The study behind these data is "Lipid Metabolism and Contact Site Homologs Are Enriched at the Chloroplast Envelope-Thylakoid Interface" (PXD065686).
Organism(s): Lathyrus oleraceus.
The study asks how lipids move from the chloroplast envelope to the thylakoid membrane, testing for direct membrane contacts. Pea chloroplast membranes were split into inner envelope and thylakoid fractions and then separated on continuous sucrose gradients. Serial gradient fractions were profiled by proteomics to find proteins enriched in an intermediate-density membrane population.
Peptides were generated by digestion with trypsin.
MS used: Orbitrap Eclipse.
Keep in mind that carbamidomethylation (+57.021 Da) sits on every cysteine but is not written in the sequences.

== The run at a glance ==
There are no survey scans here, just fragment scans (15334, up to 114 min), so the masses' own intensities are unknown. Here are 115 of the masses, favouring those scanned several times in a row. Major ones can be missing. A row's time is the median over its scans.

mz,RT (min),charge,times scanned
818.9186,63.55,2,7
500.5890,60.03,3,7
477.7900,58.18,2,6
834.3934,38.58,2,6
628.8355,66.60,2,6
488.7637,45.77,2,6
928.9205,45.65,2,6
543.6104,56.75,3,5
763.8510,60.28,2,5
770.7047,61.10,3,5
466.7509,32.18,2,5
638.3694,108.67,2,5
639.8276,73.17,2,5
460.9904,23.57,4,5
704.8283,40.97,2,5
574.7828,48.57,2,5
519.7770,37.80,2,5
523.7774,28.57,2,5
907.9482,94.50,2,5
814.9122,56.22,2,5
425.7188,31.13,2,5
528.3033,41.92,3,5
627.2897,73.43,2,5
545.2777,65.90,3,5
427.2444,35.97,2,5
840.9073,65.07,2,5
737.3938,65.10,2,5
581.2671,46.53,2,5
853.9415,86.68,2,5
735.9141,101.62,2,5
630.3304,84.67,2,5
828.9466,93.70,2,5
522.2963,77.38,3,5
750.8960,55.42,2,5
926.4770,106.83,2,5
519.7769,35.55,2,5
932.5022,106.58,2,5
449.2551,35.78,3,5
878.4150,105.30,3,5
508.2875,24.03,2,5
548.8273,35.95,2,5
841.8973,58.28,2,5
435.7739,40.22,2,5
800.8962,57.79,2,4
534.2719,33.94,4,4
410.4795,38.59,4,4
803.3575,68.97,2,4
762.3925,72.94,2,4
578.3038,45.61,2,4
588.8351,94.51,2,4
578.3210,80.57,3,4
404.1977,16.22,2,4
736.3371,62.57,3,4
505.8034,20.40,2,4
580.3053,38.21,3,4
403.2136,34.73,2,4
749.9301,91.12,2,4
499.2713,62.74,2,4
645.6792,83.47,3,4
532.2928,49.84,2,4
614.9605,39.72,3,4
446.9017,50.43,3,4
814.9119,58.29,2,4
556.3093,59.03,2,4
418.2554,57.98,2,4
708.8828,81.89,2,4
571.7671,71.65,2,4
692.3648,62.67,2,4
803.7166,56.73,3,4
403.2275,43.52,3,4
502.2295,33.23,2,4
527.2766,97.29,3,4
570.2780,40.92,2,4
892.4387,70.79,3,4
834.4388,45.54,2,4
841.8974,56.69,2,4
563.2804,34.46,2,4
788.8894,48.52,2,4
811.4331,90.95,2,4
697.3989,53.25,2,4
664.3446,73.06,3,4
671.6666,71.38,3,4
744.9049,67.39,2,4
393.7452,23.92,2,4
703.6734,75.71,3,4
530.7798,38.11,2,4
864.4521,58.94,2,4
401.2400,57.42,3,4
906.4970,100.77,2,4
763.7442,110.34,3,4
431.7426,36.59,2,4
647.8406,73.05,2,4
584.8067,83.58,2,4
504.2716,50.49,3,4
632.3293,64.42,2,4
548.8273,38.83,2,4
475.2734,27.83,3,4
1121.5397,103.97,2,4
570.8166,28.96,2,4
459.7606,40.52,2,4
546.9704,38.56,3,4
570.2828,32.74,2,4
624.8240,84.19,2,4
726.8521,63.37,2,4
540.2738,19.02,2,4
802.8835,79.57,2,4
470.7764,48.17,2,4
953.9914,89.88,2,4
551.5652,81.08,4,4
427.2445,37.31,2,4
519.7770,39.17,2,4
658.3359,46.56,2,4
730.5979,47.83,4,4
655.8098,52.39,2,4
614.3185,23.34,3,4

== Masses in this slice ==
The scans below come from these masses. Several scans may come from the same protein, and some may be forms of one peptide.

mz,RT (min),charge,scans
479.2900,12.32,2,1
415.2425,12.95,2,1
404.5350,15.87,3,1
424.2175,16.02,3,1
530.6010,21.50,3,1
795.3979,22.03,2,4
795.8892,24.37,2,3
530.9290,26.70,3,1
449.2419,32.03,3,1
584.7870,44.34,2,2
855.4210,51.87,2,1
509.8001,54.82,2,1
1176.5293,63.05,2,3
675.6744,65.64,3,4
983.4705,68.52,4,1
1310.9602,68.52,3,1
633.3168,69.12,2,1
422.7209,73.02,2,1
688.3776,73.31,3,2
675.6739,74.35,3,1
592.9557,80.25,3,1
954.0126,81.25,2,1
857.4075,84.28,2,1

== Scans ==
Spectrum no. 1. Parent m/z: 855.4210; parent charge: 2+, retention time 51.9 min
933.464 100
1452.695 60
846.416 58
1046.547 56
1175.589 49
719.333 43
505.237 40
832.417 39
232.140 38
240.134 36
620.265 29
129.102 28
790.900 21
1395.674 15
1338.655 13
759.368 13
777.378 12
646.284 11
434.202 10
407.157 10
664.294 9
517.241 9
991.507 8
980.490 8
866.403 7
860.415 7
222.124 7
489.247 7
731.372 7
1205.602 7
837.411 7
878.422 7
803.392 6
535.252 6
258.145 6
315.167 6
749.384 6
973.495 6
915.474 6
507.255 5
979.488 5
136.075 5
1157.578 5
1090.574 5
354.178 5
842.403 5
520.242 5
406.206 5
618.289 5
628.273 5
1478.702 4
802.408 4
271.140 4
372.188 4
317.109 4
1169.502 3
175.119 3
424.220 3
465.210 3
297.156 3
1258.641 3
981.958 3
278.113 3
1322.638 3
Match: EKGGYEITIVDASDGR
Est. probability: 0.99
Annotation: y1 = 175.12, y2 = 232.14, y4 = 434.20, y5 = 505.24, y6 = 620.27, y7 = 719.33, y8 = 832.42, y9 = 933.46, y10 = 1046.55, y11 = 1175.59, y12 = 1338.66, y13 = 1395.67, y14 = 1452.70, y15^2 = 790.90, b2 = 258.15, b3 = 315.17, b4 = 372.19, b5 = 535.25, b6 = 664.29, b7 = 777.38, b8 = 878.42, b9 = 991.51, b10 = 1090.57, b11 = 1205.60, b14 = 1478.70, y11-18 = 1157.58, b2-18 = 240.13, b3-18 = 297.16, b4-18 = 354.18, b5-18 = 517.24, b6-18 = 646.28, b7-18 = 759.37, b8-18 = 860.42, b9-18 = 973.50, b12-18 = 1258.64, a5 = 507.26, a7 = 749.38, precursor-18^2 = 846.42, GGY internal = 278.11, KGGY internal = 406.21, GGYE internal = 407.16, Y immonium = 136.08

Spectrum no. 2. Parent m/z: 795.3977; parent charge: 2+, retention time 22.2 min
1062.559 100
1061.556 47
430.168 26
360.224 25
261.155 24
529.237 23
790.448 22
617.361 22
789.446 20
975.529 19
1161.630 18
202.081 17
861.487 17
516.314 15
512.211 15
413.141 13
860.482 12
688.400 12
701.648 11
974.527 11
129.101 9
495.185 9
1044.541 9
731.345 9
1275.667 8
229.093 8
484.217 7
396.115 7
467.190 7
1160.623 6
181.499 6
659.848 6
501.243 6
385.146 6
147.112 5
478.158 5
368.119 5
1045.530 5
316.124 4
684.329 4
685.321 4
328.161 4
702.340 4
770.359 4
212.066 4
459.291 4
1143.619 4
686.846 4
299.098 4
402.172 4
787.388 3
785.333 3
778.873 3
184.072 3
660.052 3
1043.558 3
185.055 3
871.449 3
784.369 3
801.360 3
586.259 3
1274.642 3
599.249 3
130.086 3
Match: SNNNVSNATATGVVNK
Est. probability: 0.99
Annotation: y1 = 147.11, y2 = 261.16, y3 = 360.22, y4 = 459.29, y5 = 516.31, y6 = 617.36, y7 = 688.40, y8 = 789.45, y9 = 860.48, y10 = 974.53, y11 = 1061.56, y12 = 1160.62, b2 = 202.08, b3 = 316.12, b4 = 430.17, b5 = 529.24, y1-18 = 129.10, y1-17 = 130.09, y11-18 = 1043.56, y11-17 = 1044.54, b2-18 = 184.07, b2-17 = 185.06, b3-17 = 299.10, b4-17 = 413.14, b5-17 = 512.21, a4 = 402.17, a5 = 501.24, NN internal = 229.09, NNV internal = 328.16

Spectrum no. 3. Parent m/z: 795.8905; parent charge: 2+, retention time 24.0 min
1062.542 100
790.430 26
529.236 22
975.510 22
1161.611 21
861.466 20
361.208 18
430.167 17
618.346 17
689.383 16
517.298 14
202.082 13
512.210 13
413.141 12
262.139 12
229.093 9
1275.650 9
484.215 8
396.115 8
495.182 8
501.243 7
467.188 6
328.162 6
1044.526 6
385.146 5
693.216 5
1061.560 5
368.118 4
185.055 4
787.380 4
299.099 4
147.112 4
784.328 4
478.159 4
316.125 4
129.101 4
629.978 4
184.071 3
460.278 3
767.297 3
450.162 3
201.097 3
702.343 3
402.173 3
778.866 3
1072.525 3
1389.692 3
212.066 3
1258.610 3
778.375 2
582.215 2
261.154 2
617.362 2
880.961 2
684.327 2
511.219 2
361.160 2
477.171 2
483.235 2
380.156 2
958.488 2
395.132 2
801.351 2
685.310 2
Compared with scan 2, the neutral mass is about 0.99 Da heavier. Recurring here: scan 2's b2, b3, b4, b5 and y1. Shifted by that mass: that scan's y2 to 262.14, y3 to 361.21, y4 to 460.28, y5 to 517.30, y6 to 618.35.
Match: SNNNVSNATATGVVN(+0.98)K
Est. probability: 0.98
Annotation: y1 = 147.11, y2 = 262.14, y3 = 361.21, y4 = 460.28, y5 = 517.30, y6 = 618.35, y7 = 689.38, y8 = 790.43, y9 = 861.47, y10 = 975.51, y11 = 1062.54, y12 = 1161.61, y13 = 1275.65, y14 = 1389.69, b2 = 202.08, b3 = 316.13, b4 = 430.17, b5 = 529.24, b8 = 801.35, y1-18 = 129.10, y10-17 = 958.49, y11-18 = 1044.53, b2-18 = 184.07, b2-17 = 185.06, b3-17 = 299.10, b4-17 = 413.14, b5-17 = 512.21, b8-17 = 784.33, a4 = 402.17, a5 = 501.24, precursor-17^2 = 787.38, NN-28 internal = 201.10, NN internal = 229.09, NNV internal = 328.16

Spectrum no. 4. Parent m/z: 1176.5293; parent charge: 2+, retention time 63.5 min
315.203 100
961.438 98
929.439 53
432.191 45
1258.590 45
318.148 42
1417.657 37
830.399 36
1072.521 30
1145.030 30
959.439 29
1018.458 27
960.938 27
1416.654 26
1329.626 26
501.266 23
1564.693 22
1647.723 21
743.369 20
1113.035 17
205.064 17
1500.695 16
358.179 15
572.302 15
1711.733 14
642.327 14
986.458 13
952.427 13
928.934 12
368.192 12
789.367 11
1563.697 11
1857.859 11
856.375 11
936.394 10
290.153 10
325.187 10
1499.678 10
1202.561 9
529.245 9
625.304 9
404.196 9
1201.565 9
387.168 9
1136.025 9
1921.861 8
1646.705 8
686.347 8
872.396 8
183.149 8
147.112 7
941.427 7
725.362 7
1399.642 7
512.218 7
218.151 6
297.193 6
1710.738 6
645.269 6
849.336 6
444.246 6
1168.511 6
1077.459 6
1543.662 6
Match: no confident match

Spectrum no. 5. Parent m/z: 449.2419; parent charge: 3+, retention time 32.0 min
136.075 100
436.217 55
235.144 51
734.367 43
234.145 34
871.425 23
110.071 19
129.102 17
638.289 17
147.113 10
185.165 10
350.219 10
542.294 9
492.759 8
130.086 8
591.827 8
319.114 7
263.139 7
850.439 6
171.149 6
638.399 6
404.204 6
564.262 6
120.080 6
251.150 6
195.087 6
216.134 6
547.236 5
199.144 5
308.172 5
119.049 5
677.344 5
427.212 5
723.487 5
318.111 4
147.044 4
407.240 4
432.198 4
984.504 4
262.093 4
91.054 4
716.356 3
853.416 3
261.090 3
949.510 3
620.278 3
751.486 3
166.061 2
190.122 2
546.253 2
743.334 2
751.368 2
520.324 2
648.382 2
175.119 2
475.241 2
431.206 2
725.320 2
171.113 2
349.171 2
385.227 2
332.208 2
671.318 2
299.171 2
Match: YVVIHGIQSDSK
Est. probability: 0.99
Annotation: y1 = 147.11, y2 = 234.15, y3 = 349.17, y5 = 564.26, y6 = 677.34, y7 = 734.37, y8 = 871.43, y8^2 = 436.22, y9 = 984.50, y9^2 = 492.76, y10^2 = 542.29, y11^2 = 591.83, b2 = 263.14, y1-18 = 129.10, y1-17 = 130.09, y2-18 = 216.13, y5-18 = 546.25, y5-17 = 547.24, y7-18 = 716.36, y8-18 = 853.42, y8-18^2 = 427.21, a2 = 235.14, GI internal = 171.11, VV-28 internal = 171.15, HG internal = 195.09, VV internal = 199.14, IH internal = 251.15, GIQ internal = 299.17, IHG internal = 308.17, VIH internal = 350.22, VIHG internal = 407.24, H immonium = 110.07, Y immonium = 136.08

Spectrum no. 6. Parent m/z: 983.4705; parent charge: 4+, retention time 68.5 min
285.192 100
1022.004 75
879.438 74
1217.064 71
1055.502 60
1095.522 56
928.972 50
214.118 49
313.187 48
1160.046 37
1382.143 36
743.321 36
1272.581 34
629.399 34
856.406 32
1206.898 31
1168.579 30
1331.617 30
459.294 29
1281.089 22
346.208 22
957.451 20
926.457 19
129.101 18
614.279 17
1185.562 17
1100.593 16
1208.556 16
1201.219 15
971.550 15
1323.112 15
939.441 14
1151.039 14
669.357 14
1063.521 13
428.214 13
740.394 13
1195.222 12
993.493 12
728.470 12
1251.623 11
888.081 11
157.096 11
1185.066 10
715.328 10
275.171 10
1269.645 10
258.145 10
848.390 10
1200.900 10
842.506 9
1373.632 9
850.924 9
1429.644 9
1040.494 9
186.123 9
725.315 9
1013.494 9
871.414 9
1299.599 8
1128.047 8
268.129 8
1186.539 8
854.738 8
Match: VGGVPTSAAGEEITTQNEM(+15.99)GEVGNDENKEENVGILAQK
Est. probability: 0.99
Annotation: y2 = 275.17, y3 = 346.21, y4 = 459.29, y6 = 629.40, y7 = 728.47, y8 = 842.51, y9 = 971.55, y10 = 1100.59, y15^2 = 850.92, y16^2 = 879.44, y17^2 = 928.97, y18^2 = 993.49, y19^2 = 1022.00, y20^2 = 1095.52, y21^2 = 1160.05, y22^2 = 1217.06, y23^2 = 1281.09, y24^2 = 1331.62, y24^3 = 888.08, y25^2 = 1382.14, y34^3 = 1206.90, b2 = 157.10, b3 = 214.12, b4 = 313.19, b8 = 669.36, b9 = 740.39, b11 = 926.46, b12 = 1055.50, b13 = 1168.58, b14 = 1269.65, y2-17 = 258.15, y19-17^2 = 1013.49, y20-64^2 = 1063.52, y21-64^2 = 1128.05, y21-18^2 = 1151.04, y22-64^2 = 1185.07, y22-17^2 = 1208.56, y23-17^2 = 1272.58, y24-17^2 = 1323.11, y25-17^2 = 1373.63, b14-18 = 1251.62, a2 = 129.10, a3 = 186.12, a4 = 285.19, PTSAA internal = 428.21, y22-64^2 isotope = 1185.56

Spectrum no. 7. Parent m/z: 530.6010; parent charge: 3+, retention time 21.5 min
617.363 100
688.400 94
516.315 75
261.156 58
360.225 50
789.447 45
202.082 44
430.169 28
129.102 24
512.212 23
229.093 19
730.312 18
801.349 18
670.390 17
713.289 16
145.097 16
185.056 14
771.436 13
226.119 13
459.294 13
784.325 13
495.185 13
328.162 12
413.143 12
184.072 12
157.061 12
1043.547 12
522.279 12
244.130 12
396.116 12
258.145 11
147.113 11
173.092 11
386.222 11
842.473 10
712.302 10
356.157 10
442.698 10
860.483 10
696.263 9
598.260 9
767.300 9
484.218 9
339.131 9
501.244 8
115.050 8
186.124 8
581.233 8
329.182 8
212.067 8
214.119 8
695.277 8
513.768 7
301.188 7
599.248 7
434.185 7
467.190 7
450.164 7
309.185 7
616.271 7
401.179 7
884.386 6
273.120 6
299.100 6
Same neutral mass as scan 2, at another charge. The peaks in common include that scan's y2, y3, y4, y5, y6, y7, y8 and y9.
Match: SNNNVSNATATGVVNK
Est. probability: 0.99
Annotation: y1 = 147.11, y2 = 261.16, y3 = 360.23, y4 = 459.29, y5 = 516.32, y6 = 617.36, y6^2 = 309.19, y7 = 688.40, y8 = 789.45, y9 = 860.48, b2 = 202.08, b4 = 430.17, b6 = 616.27, b7 = 730.31, b8 = 801.35, y1-18 = 129.10, y2-17 = 244.13, y7-18 = 670.39, y8-18 = 771.44, y8-18^2 = 386.22, y9-18 = 842.47, y11-18 = 1043.55, y11-18^2 = 522.28, b2-18 = 184.07, b2-17 = 185.06, b3-17 = 299.10, b4-17 = 413.14, b5-17 = 512.21, b6-18 = 598.26, b6-17 = 599.25, b7-18 = 712.30, b7-17 = 713.29, b8-17 = 784.33, b9-18 = 884.39, AT-28 internal = 145.10, AT internal = 173.09, NV-28 internal = 186.12, NV internal = 214.12, NN internal = 229.09, TGV internal = 258.15, SNA internal = 273.12, NNV internal = 328.16, ATGV internal = 329.18

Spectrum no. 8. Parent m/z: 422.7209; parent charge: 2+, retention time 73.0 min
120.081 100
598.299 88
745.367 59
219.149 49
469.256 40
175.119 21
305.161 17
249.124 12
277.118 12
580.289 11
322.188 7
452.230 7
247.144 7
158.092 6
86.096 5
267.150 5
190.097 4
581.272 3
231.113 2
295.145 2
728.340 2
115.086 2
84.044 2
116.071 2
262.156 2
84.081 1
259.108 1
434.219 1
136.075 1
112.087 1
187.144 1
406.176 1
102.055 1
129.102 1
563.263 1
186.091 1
Match: no confident match

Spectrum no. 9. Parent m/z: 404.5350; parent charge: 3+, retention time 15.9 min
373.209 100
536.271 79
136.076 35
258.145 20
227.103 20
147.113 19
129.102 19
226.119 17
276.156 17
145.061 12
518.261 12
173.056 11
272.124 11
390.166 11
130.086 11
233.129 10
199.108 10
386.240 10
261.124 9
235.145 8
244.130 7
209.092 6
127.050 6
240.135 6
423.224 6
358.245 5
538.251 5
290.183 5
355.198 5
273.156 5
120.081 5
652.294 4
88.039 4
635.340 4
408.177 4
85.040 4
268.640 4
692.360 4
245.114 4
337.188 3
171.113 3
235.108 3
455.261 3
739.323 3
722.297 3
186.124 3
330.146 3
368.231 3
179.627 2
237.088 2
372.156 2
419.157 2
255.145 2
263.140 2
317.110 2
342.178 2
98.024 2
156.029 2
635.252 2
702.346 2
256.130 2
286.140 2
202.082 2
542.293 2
Match: KGSISSNDFEK
Est. probability: 0.99
Annotation: y1 = 147.11, y2 = 276.16, y3 = 423.22, y4 = 538.25, y5 = 652.29, y6 = 739.32, b2 = 186.12, b3 = 273.16, b4 = 386.24, y1-18 = 129.10, y1-17 = 130.09, y2-18 = 258.15, y6-17 = 722.30, b3-18 = 255.15, b3-17 = 256.13, b4-18 = 368.23, b5-18 = 455.26, b6-18 = 542.29, a4 = 358.25, SND internal = 317.11, D immonium = 88.04, F immonium = 120.08
Probably co-isolated: DGVYPEK, charge 2, m/z 404.20; its peaks: b2 = 173.06, b3 = 272.12, y3 = 373.21, y4 = 536.27, y5 = 635.34, y6 = 692.36

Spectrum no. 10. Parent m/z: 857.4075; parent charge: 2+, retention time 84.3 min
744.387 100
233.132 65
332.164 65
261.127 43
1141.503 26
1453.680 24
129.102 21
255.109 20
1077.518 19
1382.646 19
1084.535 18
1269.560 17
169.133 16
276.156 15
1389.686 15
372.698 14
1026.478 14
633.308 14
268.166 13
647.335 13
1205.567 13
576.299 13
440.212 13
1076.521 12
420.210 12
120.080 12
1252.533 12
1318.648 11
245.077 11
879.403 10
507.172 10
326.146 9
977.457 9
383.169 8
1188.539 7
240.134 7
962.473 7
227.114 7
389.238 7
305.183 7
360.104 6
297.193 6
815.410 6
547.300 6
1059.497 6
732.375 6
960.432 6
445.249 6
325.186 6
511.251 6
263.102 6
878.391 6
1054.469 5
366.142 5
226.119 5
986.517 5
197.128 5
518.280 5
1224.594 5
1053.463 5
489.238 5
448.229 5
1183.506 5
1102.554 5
Match: M(+15.99)IALQDFM(+15.99)VDELKE
Est. probability: 0.99
Annotation: y2 = 276.16, y3 = 389.24, y4 = 518.28, y5 = 633.31, y6 = 732.38, y7 = 879.40, y7^2 = 440.21, y8 = 1026.48, y9 = 1141.50, y10 = 1269.56, y11 = 1382.65, y12 = 1453.68, b2 = 261.13, b3 = 332.16, b4 = 445.25, y7-64 = 815.41, y10-64 = 1205.57, y10-17 = 1252.53, y11-64 = 1318.65, y12-64 = 1389.69, b2-64 = 197.13, b3-64 = 268.17, a2 = 233.13, DE internal = 245.08, DF internal = 263.10, F immonium = 120.08

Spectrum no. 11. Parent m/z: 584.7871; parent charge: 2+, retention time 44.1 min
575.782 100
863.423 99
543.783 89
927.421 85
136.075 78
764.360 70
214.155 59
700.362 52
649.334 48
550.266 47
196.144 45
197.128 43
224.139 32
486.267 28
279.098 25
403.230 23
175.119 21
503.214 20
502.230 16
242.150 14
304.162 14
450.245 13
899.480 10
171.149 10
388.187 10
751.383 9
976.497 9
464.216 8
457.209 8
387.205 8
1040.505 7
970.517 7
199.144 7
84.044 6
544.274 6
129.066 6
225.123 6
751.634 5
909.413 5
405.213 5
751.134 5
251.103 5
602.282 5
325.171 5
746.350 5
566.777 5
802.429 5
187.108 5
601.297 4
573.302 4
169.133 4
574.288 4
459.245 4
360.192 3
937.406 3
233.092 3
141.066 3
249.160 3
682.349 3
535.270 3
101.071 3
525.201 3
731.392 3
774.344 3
Match: QLYDVM(+15.99)VER
Est. probability: 0.99
Annotation: y1 = 175.12, y2 = 304.16, y3 = 403.23, y4 = 550.27, y5 = 649.33, y5^2 = 325.17, y6 = 764.36, y7 = 927.42, y7^2 = 464.22, y8 = 1040.51, b2 = 242.15, b3 = 405.21, y4-64 = 486.27, y6-64 = 700.36, y6-18 = 746.35, y7-64 = 863.42, y7-18 = 909.41, b2-18 = 224.14, b2-17 = 225.12, b3-18 = 387.21, b3-17 = 388.19, b4-18 = 502.23, b4-17 = 503.21, b5-18 = 601.30, b5-17 = 602.28, a1 = 101.07, a2 = 214.16, precursor-18^2 = 575.78, YD-28 internal = 251.10, YD internal = 279.10, YDVM(+15.99) internal = 525.20, E-18 immonium = 84.04, Y immonium = 136.08

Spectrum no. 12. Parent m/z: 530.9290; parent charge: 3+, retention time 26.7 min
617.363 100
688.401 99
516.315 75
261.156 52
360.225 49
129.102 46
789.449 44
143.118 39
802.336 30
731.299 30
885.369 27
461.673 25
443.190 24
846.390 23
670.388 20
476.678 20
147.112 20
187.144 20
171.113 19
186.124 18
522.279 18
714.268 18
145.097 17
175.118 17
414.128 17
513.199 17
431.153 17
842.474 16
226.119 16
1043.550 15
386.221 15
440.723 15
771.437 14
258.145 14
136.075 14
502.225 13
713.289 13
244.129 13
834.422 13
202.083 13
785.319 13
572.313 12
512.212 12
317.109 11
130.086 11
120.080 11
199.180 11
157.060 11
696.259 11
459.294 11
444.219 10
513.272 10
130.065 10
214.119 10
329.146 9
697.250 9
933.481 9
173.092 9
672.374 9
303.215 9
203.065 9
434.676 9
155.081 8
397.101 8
Relative to scan 7, the neutral mass is about 0.98 Da heavier. The peaks in common include that scan's y1, y2, y3, y4, y5, y6, y7 and y8. Moved by the same mass: scan 7's b2 to 203.07, b4 to 431.15, b7 to 731.30, b8 to 802.34.
Match: SN(+0.98)NNVSNATATGVVNK
Est. probability: 0.55
Not ruled out: SNN(+0.98)NVSNATATGVVNK (prob. 0.40)
Annotation under the best match: y1 = 147.11, y2 = 261.16, y3 = 360.23, y4 = 459.29, y5 = 516.32, y6 = 617.36, y7 = 688.40, y8 = 789.45, b2 = 203.07, b3 = 317.11, b4 = 431.15, b7 = 731.30, b8 = 802.34, y1-18 = 129.10, y1-17 = 130.09, y2-17 = 244.13, y7-18 = 670.39, y8-18 = 771.44, y8-18^2 = 386.22, y9-18 = 842.47, y11-18 = 1043.55, y11-18^2 = 522.28, b4-17 = 414.13, b5-18 = 512.21, b5-17 = 513.20, b7-18 = 713.29, b7-17 = 714.27, b9-18 = 885.37, AT-28 internal = 145.10, AT-18 internal = 155.08, AT internal = 173.09, NV-28 internal = 186.12, SN internal = 202.08, NV internal = 214.12, TGV internal = 258.15, N(+0.98)NNV internal = 443.19

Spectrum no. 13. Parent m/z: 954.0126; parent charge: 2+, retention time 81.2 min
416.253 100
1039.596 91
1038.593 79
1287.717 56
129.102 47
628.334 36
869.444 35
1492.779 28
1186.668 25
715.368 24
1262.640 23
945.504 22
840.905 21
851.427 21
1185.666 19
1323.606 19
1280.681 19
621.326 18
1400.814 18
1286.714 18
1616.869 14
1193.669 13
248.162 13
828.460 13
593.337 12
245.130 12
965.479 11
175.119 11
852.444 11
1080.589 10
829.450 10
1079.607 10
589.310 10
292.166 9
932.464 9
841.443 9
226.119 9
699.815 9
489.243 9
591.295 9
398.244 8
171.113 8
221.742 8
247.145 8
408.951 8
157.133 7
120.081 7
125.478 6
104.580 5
Match: KYSEITFPILSPDPATK
Est. probability: 0.99
Annotation: y2 = 248.16, y4 = 416.25, y6 = 628.33, y7 = 715.37, y8 = 828.46, y10 = 1038.59, y11 = 1185.67, y11^2 = 593.34, y12 = 1286.71, b2 = 292.17, b5 = 621.33, b7 = 869.44, y1-18 = 129.10, y4-18 = 398.24, b7-18 = 851.43, precursor-17^2 = 945.50, FP internal = 245.13, F immonium = 120.08, y10 isotope = 1039.60, y11 isotope = 1186.67

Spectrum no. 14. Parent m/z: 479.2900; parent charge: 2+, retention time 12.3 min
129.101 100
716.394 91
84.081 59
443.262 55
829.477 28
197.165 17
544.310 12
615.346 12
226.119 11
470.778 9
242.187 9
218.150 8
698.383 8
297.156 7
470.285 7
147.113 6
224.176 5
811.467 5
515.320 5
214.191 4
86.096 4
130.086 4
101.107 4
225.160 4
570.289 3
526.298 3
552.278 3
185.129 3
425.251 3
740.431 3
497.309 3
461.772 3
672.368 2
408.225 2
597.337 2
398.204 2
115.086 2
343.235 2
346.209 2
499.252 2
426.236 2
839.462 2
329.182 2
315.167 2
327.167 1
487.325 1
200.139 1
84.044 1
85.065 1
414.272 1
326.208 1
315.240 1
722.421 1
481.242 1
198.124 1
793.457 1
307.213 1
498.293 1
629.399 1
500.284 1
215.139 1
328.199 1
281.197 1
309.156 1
Match: KITATPQAK
Est. probability: 0.99
Annotation: y1 = 147.11, y2 = 218.15, y3 = 346.21, y4 = 443.26, y5 = 544.31, y6 = 615.35, y7 = 716.39, y8 = 829.48, b2 = 242.19, b3 = 343.24, b4 = 414.27, b5 = 515.32, b7 = 740.43, b8 = 811.47, y1-18 = 129.10, y1-17 = 130.09, y2-18 = 200.14, y3-18 = 328.20, y3-17 = 329.18, y4-18 = 425.25, y4-17 = 426.24, y5-18 = 526.30, y6-18 = 597.34, y7-18 = 698.38, b2-18 = 224.18, b2-17 = 225.16, b3-17 = 326.21, b5-18 = 497.31, b5-17 = 498.29, b7-18 = 722.42, b8-18 = 793.46, a1 = 101.11, a2 = 214.19, a3 = 315.24, a5 = 487.33, precursor-18^2 = 470.29, precursor-17^2 = 470.78, PQ-28 internal = 198.12, IT internal = 215.14, PQ internal = 226.12, PQA internal = 297.16, TPQ-18 internal = 309.16, TPQ internal = 327.17, ATPQ internal = 398.20, Q-17 immonium = 84.04, K-17 immonium = 84.08, L/I immonium = 86.10

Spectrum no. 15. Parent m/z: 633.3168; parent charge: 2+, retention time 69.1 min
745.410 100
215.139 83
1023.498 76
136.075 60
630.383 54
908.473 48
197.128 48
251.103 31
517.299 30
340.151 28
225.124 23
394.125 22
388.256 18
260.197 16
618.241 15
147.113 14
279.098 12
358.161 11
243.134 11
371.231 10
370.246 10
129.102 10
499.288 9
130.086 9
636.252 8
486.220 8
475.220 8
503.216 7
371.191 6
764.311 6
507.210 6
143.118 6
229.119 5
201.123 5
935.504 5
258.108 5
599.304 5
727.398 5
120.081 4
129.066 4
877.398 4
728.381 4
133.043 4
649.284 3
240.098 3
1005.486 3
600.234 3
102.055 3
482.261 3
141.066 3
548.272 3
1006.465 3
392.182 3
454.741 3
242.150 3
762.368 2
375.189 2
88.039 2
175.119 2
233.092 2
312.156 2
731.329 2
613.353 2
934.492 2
Match: ELDYDLEQLK
Est. probability: 0.99
Annotation: y1 = 147.11, y2 = 260.20, y3 = 388.26, y4 = 517.30, y5 = 630.38, y6 = 745.41, y7 = 908.47, y7^2 = 454.74, y8 = 1023.50, b2 = 243.13, b3 = 358.16, b5 = 636.25, y1-18 = 129.10, y1-17 = 130.09, y3-18 = 370.25, y3-17 = 371.23, y4-18 = 499.29, y5-17 = 613.35, y6-18 = 727.40, y6-17 = 728.38, y8-18 = 1005.49, y8-17 = 1006.47, b2-18 = 225.12, b3-18 = 340.15, b4-18 = 503.22, b5-18 = 618.24, b6-18 = 731.33, a1 = 102.06, a2 = 215.14, LD-28 internal = 201.12, LD internal = 229.12, EQ-18 internal = 240.10, QL internal = 242.15, DY-28 internal = 251.10, EQ internal = 258.11, DY internal = 279.10, LEQ internal = 371.19, LDY internal = 392.18, DYD internal = 394.13, DLEQ internal = 486.22, LDYD internal = 507.21, D immonium = 88.04, Y immonium = 136.08

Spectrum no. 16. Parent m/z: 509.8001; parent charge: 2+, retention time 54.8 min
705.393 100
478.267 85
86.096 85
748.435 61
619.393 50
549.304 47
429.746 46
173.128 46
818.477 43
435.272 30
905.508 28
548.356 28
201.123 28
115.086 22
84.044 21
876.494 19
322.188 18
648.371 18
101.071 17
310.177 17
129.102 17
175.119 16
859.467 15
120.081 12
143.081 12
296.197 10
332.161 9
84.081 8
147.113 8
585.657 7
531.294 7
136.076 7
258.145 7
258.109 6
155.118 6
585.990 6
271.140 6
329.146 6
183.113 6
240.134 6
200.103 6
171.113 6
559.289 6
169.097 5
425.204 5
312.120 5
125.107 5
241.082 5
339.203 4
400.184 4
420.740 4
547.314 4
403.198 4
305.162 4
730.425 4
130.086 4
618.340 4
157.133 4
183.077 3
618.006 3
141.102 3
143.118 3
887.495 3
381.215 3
Match: LSLGVAPAYK
Est. probability: 0.99
Annotation: y1 = 147.11, y2 = 310.18, y3 = 381.22, y4 = 478.27, y5 = 549.30, y6 = 648.37, y7 = 705.39, y8 = 818.48, y9 = 905.51, b2 = 201.12, y1-18 = 129.10, y1-17 = 130.09, y9-18 = 887.50, b2-18 = 183.11, b3-18 = 296.20, a2 = 173.13, AP-28 internal = 141.10, LG-28 internal = 143.12, AP internal = 169.10, LG internal = 171.11, APA internal = 240.13, SLG internal = 258.15, PAY internal = 332.16, VAPA internal = 339.20, APAY internal = 403.20, K-17 immonium = 84.08, L/I immonium = 86.10, Y immonium = 136.08
Probably co-isolated: AAQEALLFR, charge 2, m/z 509.79; its peaks: b2 = 143.08, y1 = 175.12, b3 = 271.14, y2 = 322.19, b4 = 400.18, y3 = 435.27, y4 = 548.36, y5 = 619.39, y6 = 748.44, y7 = 876.49

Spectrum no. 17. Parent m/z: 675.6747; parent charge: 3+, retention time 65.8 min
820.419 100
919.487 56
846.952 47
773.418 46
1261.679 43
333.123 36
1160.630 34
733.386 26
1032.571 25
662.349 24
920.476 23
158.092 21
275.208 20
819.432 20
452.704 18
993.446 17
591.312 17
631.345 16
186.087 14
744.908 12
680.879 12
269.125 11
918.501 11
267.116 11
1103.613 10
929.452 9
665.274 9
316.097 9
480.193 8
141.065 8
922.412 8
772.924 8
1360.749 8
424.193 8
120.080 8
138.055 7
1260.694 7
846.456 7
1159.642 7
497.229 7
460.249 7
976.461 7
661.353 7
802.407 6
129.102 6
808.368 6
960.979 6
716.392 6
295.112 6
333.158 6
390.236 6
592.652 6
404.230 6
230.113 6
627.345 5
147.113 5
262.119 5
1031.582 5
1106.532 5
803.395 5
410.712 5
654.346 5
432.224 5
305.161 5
Match: NAM(+15.99)FGGAVTGALVSAASNN(+0.98)KK
Est. probability: 0.95
Annotation: y1 = 147.11, y2 = 275.21, y3 = 390.24, y5 = 591.31, y6 = 662.35, y7 = 733.39, y8 = 820.42, y8^2 = 410.71, y9 = 919.49, y9^2 = 460.25, y10 = 1032.57, y11 = 1103.61, y12 = 1160.63, y13 = 1261.68, y13^2 = 631.35, y14 = 1360.75, y14^2 = 680.88, y15^2 = 716.39, y16^2 = 744.91, y17^2 = 773.42, y18^2 = 846.95, y19^2 = 920.48, b2 = 186.09, b3 = 333.12, b4 = 480.19, b7 = 665.27, b10 = 922.41, b11 = 993.45, b12 = 1106.53, y1-18 = 129.10, y8-18 = 802.41, y8-17 = 803.40, b3-64 = 269.13, b3-17 = 316.10, b11-64 = 929.45, a2 = 158.09, precursor-64^3 = 654.35, TGA internal = 230.11, FGG internal = 262.12, M(+15.99)F-28 internal = 267.12, M(+15.99)F internal = 295.11, FGGA internal = 333.16, F immonium = 120.08

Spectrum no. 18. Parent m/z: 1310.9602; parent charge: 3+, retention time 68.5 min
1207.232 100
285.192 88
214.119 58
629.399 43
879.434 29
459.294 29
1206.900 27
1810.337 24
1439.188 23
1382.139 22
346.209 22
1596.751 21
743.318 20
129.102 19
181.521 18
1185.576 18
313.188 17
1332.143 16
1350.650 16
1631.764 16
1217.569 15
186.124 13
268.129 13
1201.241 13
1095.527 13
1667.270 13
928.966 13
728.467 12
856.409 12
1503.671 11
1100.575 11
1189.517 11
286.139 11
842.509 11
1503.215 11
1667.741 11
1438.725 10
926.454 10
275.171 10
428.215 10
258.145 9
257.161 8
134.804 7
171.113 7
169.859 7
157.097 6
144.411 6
The same neutral mass as scan 6, at another charge and at about the same time. The peaks in common include scan 6's y6, y7, y8, y10, y16^2, y17^2, y20^2 and y25^2.
Match: VGGVPTSAAGEEITTQNEM(+15.99)GEVGNDENKEENVGILAQK
Est. probability: 0.90
Annotation: y2 = 275.17, y3 = 346.21, y4 = 459.29, y6 = 629.40, y7 = 728.47, y8 = 842.51, y10 = 1100.58, y16^2 = 879.43, y17^2 = 928.97, y20^2 = 1095.53, y25^2 = 1382.14, y27^2 = 1503.22, y30^2 = 1631.76, y31^2 = 1667.27, b2 = 157.10, b3 = 214.12, b4 = 313.19, b11 = 926.45, y2-18 = 257.16, y2-17 = 258.15, a2 = 129.10, a3 = 186.12, a4 = 285.19, GI internal = 171.11, PTS-18 internal = 268.13, PTS internal = 286.14, PTSAA internal = 428.22

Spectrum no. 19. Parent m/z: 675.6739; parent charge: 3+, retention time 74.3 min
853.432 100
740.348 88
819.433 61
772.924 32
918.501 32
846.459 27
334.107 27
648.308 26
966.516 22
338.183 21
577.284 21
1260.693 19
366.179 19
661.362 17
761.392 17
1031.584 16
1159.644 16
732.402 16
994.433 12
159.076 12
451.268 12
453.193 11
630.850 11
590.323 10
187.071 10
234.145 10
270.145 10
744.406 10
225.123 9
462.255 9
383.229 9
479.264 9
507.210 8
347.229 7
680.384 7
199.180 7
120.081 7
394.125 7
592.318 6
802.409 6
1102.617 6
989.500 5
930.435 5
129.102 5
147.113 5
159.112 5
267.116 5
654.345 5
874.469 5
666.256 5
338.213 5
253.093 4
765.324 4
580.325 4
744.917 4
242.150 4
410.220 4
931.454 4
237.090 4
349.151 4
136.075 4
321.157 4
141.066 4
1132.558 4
Match: N(+0.98)AM(+15.99)FGGAVTGALVSAASNNKK
Est. probability: 0.98
Annotation: y1 = 147.11, y5 = 590.32, y6 = 661.36, y7 = 732.40, y8 = 819.43, y8^2 = 410.22, y9 = 918.50, y10 = 1031.58, y11 = 1102.62, y12 = 1159.64, y12^2 = 580.33, y13 = 1260.69, y13^2 = 630.85, y14^2 = 680.38, y17^2 = 772.92, y18^2 = 846.46, b2 = 187.07, b3 = 334.11, b7 = 666.26, b8 = 765.32, b11 = 994.43, y1-18 = 129.10, y8-17 = 802.41, b11-64 = 930.44, a2 = 159.08, precursor-64^3 = 654.35, GAL internal = 242.15, F immonium = 120.08

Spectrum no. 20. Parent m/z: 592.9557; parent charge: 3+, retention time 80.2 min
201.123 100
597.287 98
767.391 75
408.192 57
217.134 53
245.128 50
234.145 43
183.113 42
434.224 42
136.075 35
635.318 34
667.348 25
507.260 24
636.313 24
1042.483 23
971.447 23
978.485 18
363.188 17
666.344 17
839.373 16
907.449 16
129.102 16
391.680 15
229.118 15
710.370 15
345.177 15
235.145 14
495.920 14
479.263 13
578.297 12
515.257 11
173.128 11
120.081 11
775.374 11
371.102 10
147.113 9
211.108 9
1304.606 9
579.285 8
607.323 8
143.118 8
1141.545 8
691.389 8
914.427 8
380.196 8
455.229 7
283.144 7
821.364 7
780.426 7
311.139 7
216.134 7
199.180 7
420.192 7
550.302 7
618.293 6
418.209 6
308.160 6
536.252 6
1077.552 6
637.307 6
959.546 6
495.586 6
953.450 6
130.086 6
Match: EVPFYVAGM(+15.99)GLYAESK
Est. probability: 0.99
Annotation: y1 = 147.11, y2 = 234.15, y3 = 363.19, y4 = 434.22, y5 = 597.29, y6 = 710.37, y7 = 767.39, y8 = 914.43, y9 = 971.45, y10 = 1042.48, y11 = 1141.55, y12 = 1304.61, b2 = 229.12, y1-18 = 129.10, y1-17 = 130.09, y2-18 = 216.13, y3-18 = 345.18, y9-64 = 907.45, y10-64 = 978.49, y11-64 = 1077.55, b2-18 = 211.11, b3-18 = 308.16, b4-18 = 455.23, b5-18 = 618.29, a2 = 201.12, PF-28 internal = 217.13, PF internal = 245.13, FY-28 internal = 283.14, FY internal = 311.14, PFY internal = 408.19, VPFY internal = 507.26, PFYVA internal = 578.30, PFYVAG internal = 635.32, F immonium = 120.08, Y immonium = 136.08

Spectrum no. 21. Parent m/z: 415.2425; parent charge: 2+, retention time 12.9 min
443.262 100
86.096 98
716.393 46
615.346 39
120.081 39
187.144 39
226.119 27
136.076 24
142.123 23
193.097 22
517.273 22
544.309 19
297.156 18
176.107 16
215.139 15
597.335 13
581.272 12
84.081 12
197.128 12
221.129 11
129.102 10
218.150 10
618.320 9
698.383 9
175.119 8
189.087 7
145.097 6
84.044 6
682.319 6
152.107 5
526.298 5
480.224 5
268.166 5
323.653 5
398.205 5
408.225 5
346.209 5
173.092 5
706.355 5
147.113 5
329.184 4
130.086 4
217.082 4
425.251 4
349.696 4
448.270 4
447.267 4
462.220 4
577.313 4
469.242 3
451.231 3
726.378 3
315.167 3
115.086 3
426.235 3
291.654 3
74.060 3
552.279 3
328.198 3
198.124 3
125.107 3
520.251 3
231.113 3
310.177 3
Against scan 14, this peptide measures about 128.10 Da lighter. Shared peaks include that scan's y1, y2, y3, y4, y5, y6 and y7. Shifted by that mass: that scan's b3 to 215.14 (b2 here).
Match: ITATPQAK
Est. probability: 0.99
Annotation: y1 = 147.11, y2 = 218.15, y3 = 346.21, y4 = 443.26, y5 = 544.31, y6 = 615.35, y7 = 716.39, b2 = 215.14, y1-18 = 129.10, y1-17 = 130.09, y3-18 = 328.20, y3-17 = 329.18, y4-18 = 425.25, y4-17 = 426.24, y5-18 = 526.30, y6-18 = 597.34, y7-18 = 698.38, y7-18^2 = 349.70, b2-18 = 197.13, b3-18 = 268.17, a2 = 187.14, TA-28 internal = 145.10, TA internal = 173.09, PQ-28 internal = 198.12, PQ internal = 226.12, PQA internal = 297.16, ATPQ internal = 398.21, T immonium = 74.06, Q-17 immonium = 84.04, K-17 immonium = 84.08, L/I immonium = 86.10

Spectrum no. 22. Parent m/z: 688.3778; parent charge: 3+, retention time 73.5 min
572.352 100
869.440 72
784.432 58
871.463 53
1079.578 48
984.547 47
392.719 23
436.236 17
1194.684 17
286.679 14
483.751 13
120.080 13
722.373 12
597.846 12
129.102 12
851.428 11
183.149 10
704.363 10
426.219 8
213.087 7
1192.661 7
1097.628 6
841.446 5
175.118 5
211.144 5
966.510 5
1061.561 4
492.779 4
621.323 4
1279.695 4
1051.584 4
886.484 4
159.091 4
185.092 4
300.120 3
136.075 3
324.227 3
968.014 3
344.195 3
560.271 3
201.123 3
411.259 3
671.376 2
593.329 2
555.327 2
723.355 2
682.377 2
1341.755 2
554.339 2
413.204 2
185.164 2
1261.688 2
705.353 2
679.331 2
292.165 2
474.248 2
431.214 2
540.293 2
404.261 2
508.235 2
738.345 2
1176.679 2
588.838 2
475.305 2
Relative to scan 13, the neutral mass is about 156.10 Da heavier. Recurring here: scan 13's b2, b5 and b7. Shifted by that mass: that scan's y2 to 404.26 (y3 here), y4 to 572.35 (y5 here), y6 to 784.43 (y7 here), y7 to 871.46 (y8 here), y8 to 984.55 (y9 here).
Match: KYSEITFPILSPDPATKR
Est. probability: 0.99
Annotation: y1 = 175.12, y3 = 404.26, y5 = 572.35, y5^2 = 286.68, y6^2 = 344.20, y7 = 784.43, y7^2 = 392.72, y8 = 871.46, y8^2 = 436.24, y9 = 984.55, y9^2 = 492.78, y10 = 1097.63, y11 = 1194.68, y11^2 = 597.85, y12 = 1341.76, y12^2 = 671.38, y16^2 = 886.48, y17^2 = 968.01, b2 = 292.17, b4 = 508.24, b5 = 621.32, b6 = 722.37, b7 = 869.44, b8^2 = 483.75, b9 = 1079.58, b9^2 = 540.29, b10 = 1192.66, b11 = 1279.70, y5-18 = 554.34, y5-17 = 555.33, y11-18 = 1176.68, y11-18^2 = 588.84, b6-18 = 704.36, b6-17 = 705.35, b7-18 = 851.43, b7-18^2 = 426.22, b9-18 = 1061.56, b11-18 = 1261.69, a5 = 593.33, a7 = 841.45, a9 = 1051.58, precursor-18^3 = 682.38, PI-28 internal = 183.15, SP internal = 185.09, LS internal = 201.12, PI internal = 211.14, PD internal = 213.09, SPD internal = 300.12, PIL internal = 324.23, PILS internal = 411.26, LSPD internal = 413.20, SEIT internal = 431.21, F immonium = 120.08, Y immonium = 136.08

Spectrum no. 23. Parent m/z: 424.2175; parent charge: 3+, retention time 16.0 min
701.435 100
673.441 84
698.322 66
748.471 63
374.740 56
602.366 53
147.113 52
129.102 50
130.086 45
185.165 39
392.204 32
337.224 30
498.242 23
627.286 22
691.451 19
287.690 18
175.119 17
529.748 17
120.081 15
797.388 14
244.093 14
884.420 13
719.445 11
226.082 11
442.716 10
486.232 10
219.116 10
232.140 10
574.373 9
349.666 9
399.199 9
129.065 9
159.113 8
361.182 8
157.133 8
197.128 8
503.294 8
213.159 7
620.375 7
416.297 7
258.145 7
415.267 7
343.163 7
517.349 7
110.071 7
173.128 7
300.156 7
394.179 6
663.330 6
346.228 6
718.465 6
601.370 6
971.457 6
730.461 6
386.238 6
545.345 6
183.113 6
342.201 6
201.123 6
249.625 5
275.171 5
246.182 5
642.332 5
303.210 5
Match: VLSSSVAEHEGR
Est. probability: 0.99
Annotation: y1 = 175.12, y2 = 232.14, y3 = 361.18, y4 = 498.24, y4^2 = 249.63, y5 = 627.29, y6 = 698.32, y6^2 = 349.67, y7 = 797.39, y7^2 = 399.20, y8 = 884.42, y8^2 = 442.72, y9 = 971.46, y9^2 = 486.23, y10^2 = 529.75, b2 = 213.16, a2 = 185.17, SVA internal = 258.15, VAE internal = 300.16, H immonium = 110.07

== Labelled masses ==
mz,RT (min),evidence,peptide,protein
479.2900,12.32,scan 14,KITATPQAK,Dihydrolipoamide acetyltransferase component of pyruvate dehydrogenase complex (A0A9D4WGX6)
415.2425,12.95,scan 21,ITATPQAK,Dihydrolipoamide acetyltransferase component of pyruvate dehydrogenase complex (A0A9D4WGX6)
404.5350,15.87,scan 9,KGSISSNDFEK,OEP16
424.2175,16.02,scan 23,VLSSSVAEHEGR,PsbP domain-containing protein 4 (A0A9D4WMT5)
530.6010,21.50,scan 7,SNNNVSNATATGVVNK,a variant or close relative of petA
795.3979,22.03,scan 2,SNNNVSNATATGVVNK,a variant or close relative of petA
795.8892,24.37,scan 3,SNNNVSNATATGVVN(+0.98)K,a variant or close relative of petA
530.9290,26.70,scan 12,SN(+0.98)NNVSNATATGVVNK (site uncertain),a variant or close relative of petA
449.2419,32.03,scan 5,YVVIHGIQSDSK,Photosynthetic NDH subunit of subcomplex B 1 (A0A9D4VZ51)
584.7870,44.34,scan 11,QLYDVM(+15.99)VER,DUF3119 family protein (A0A9D4X9G4)
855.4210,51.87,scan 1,EKGGYEITIVDASDGR,a variant or close relative of petA
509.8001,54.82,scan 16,LSLGVAPAYK,"Carbamoyl phosphate synthase arginine-specific large chain, chloroplastic (A0A9D5AP59)"
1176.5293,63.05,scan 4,unknown,-
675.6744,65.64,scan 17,NAM(+15.99)FGGAVTGALVSAASNN(+0.98)KK,OEP16
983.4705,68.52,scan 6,VGGVPTSAAGEEITTQNEM(+15.99)GEVGNDENKEENVGILAQK,EF-hand domain-containing protein (A0A9D4WFK9)
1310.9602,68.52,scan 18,VGGVPTSAAGEEITTQNEM(+15.99)GEVGNDENKEENVGILAQK,EF-hand domain-containing protein (A0A9D4WFK9)
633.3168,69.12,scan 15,ELDYDLEQLK,"Carbamoyl phosphate synthase arginine-specific large chain, chloroplastic (A0A9D5AP59)"
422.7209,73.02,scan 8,unknown,-
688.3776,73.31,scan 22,KYSEITFPILSPDPATKR,petA
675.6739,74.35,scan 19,N(+0.98)AM(+15.99)FGGAVTGALVSAASNNKK,OEP16
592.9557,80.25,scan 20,EVPFYVAGM(+15.99)GLYAESK,EF-hand domain-containing protein (A0A9D4WFK9)
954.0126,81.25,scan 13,KYSEITFPILSPDPATK,petA
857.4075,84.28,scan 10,M(+15.99)IALQDFM(+15.99)VDELKE,"Carbamoyl phosphate synthase arginine-specific large chain, chloroplastic (A0A9D5AP59)"

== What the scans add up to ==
- Scans 1, 2, 3, 7, 12, 13 and 22: 4 peptides of Cytochrome f (petA, P00155) or of its close relatives.
- Scans 6, 18 and 20: 2 peptides of EF-hand domain-containing protein (KIW84_065015, A0A9D4WFK9). These scans cover residues 263-300 and 676-691 of its 799 residues.
- Scans 9, 17 and 19: 2 peptides of Outer envelope pore protein 16, chloroplastic (OEP16, Q41050). These scans cover residues 55-65 and 102-122 of its 146 residues.
- Scans 10, 15 and 16: 3 peptides of Carbamoyl phosphate synthase arginine-specific large chain, chloroplastic (KIW84_057661, A0A9D5AP59). These scans cover residues 493-502, 595-604 and 1156-1169 of its 1169 residues.
- Scans 14 and 21: 2 peptides of Dihydrolipoamide acetyltransferase component of pyruvate dehydrogenase complex (KIW84_066128, A0A9D4WGX6). These scans cover residues 184-192 of its 482 residues.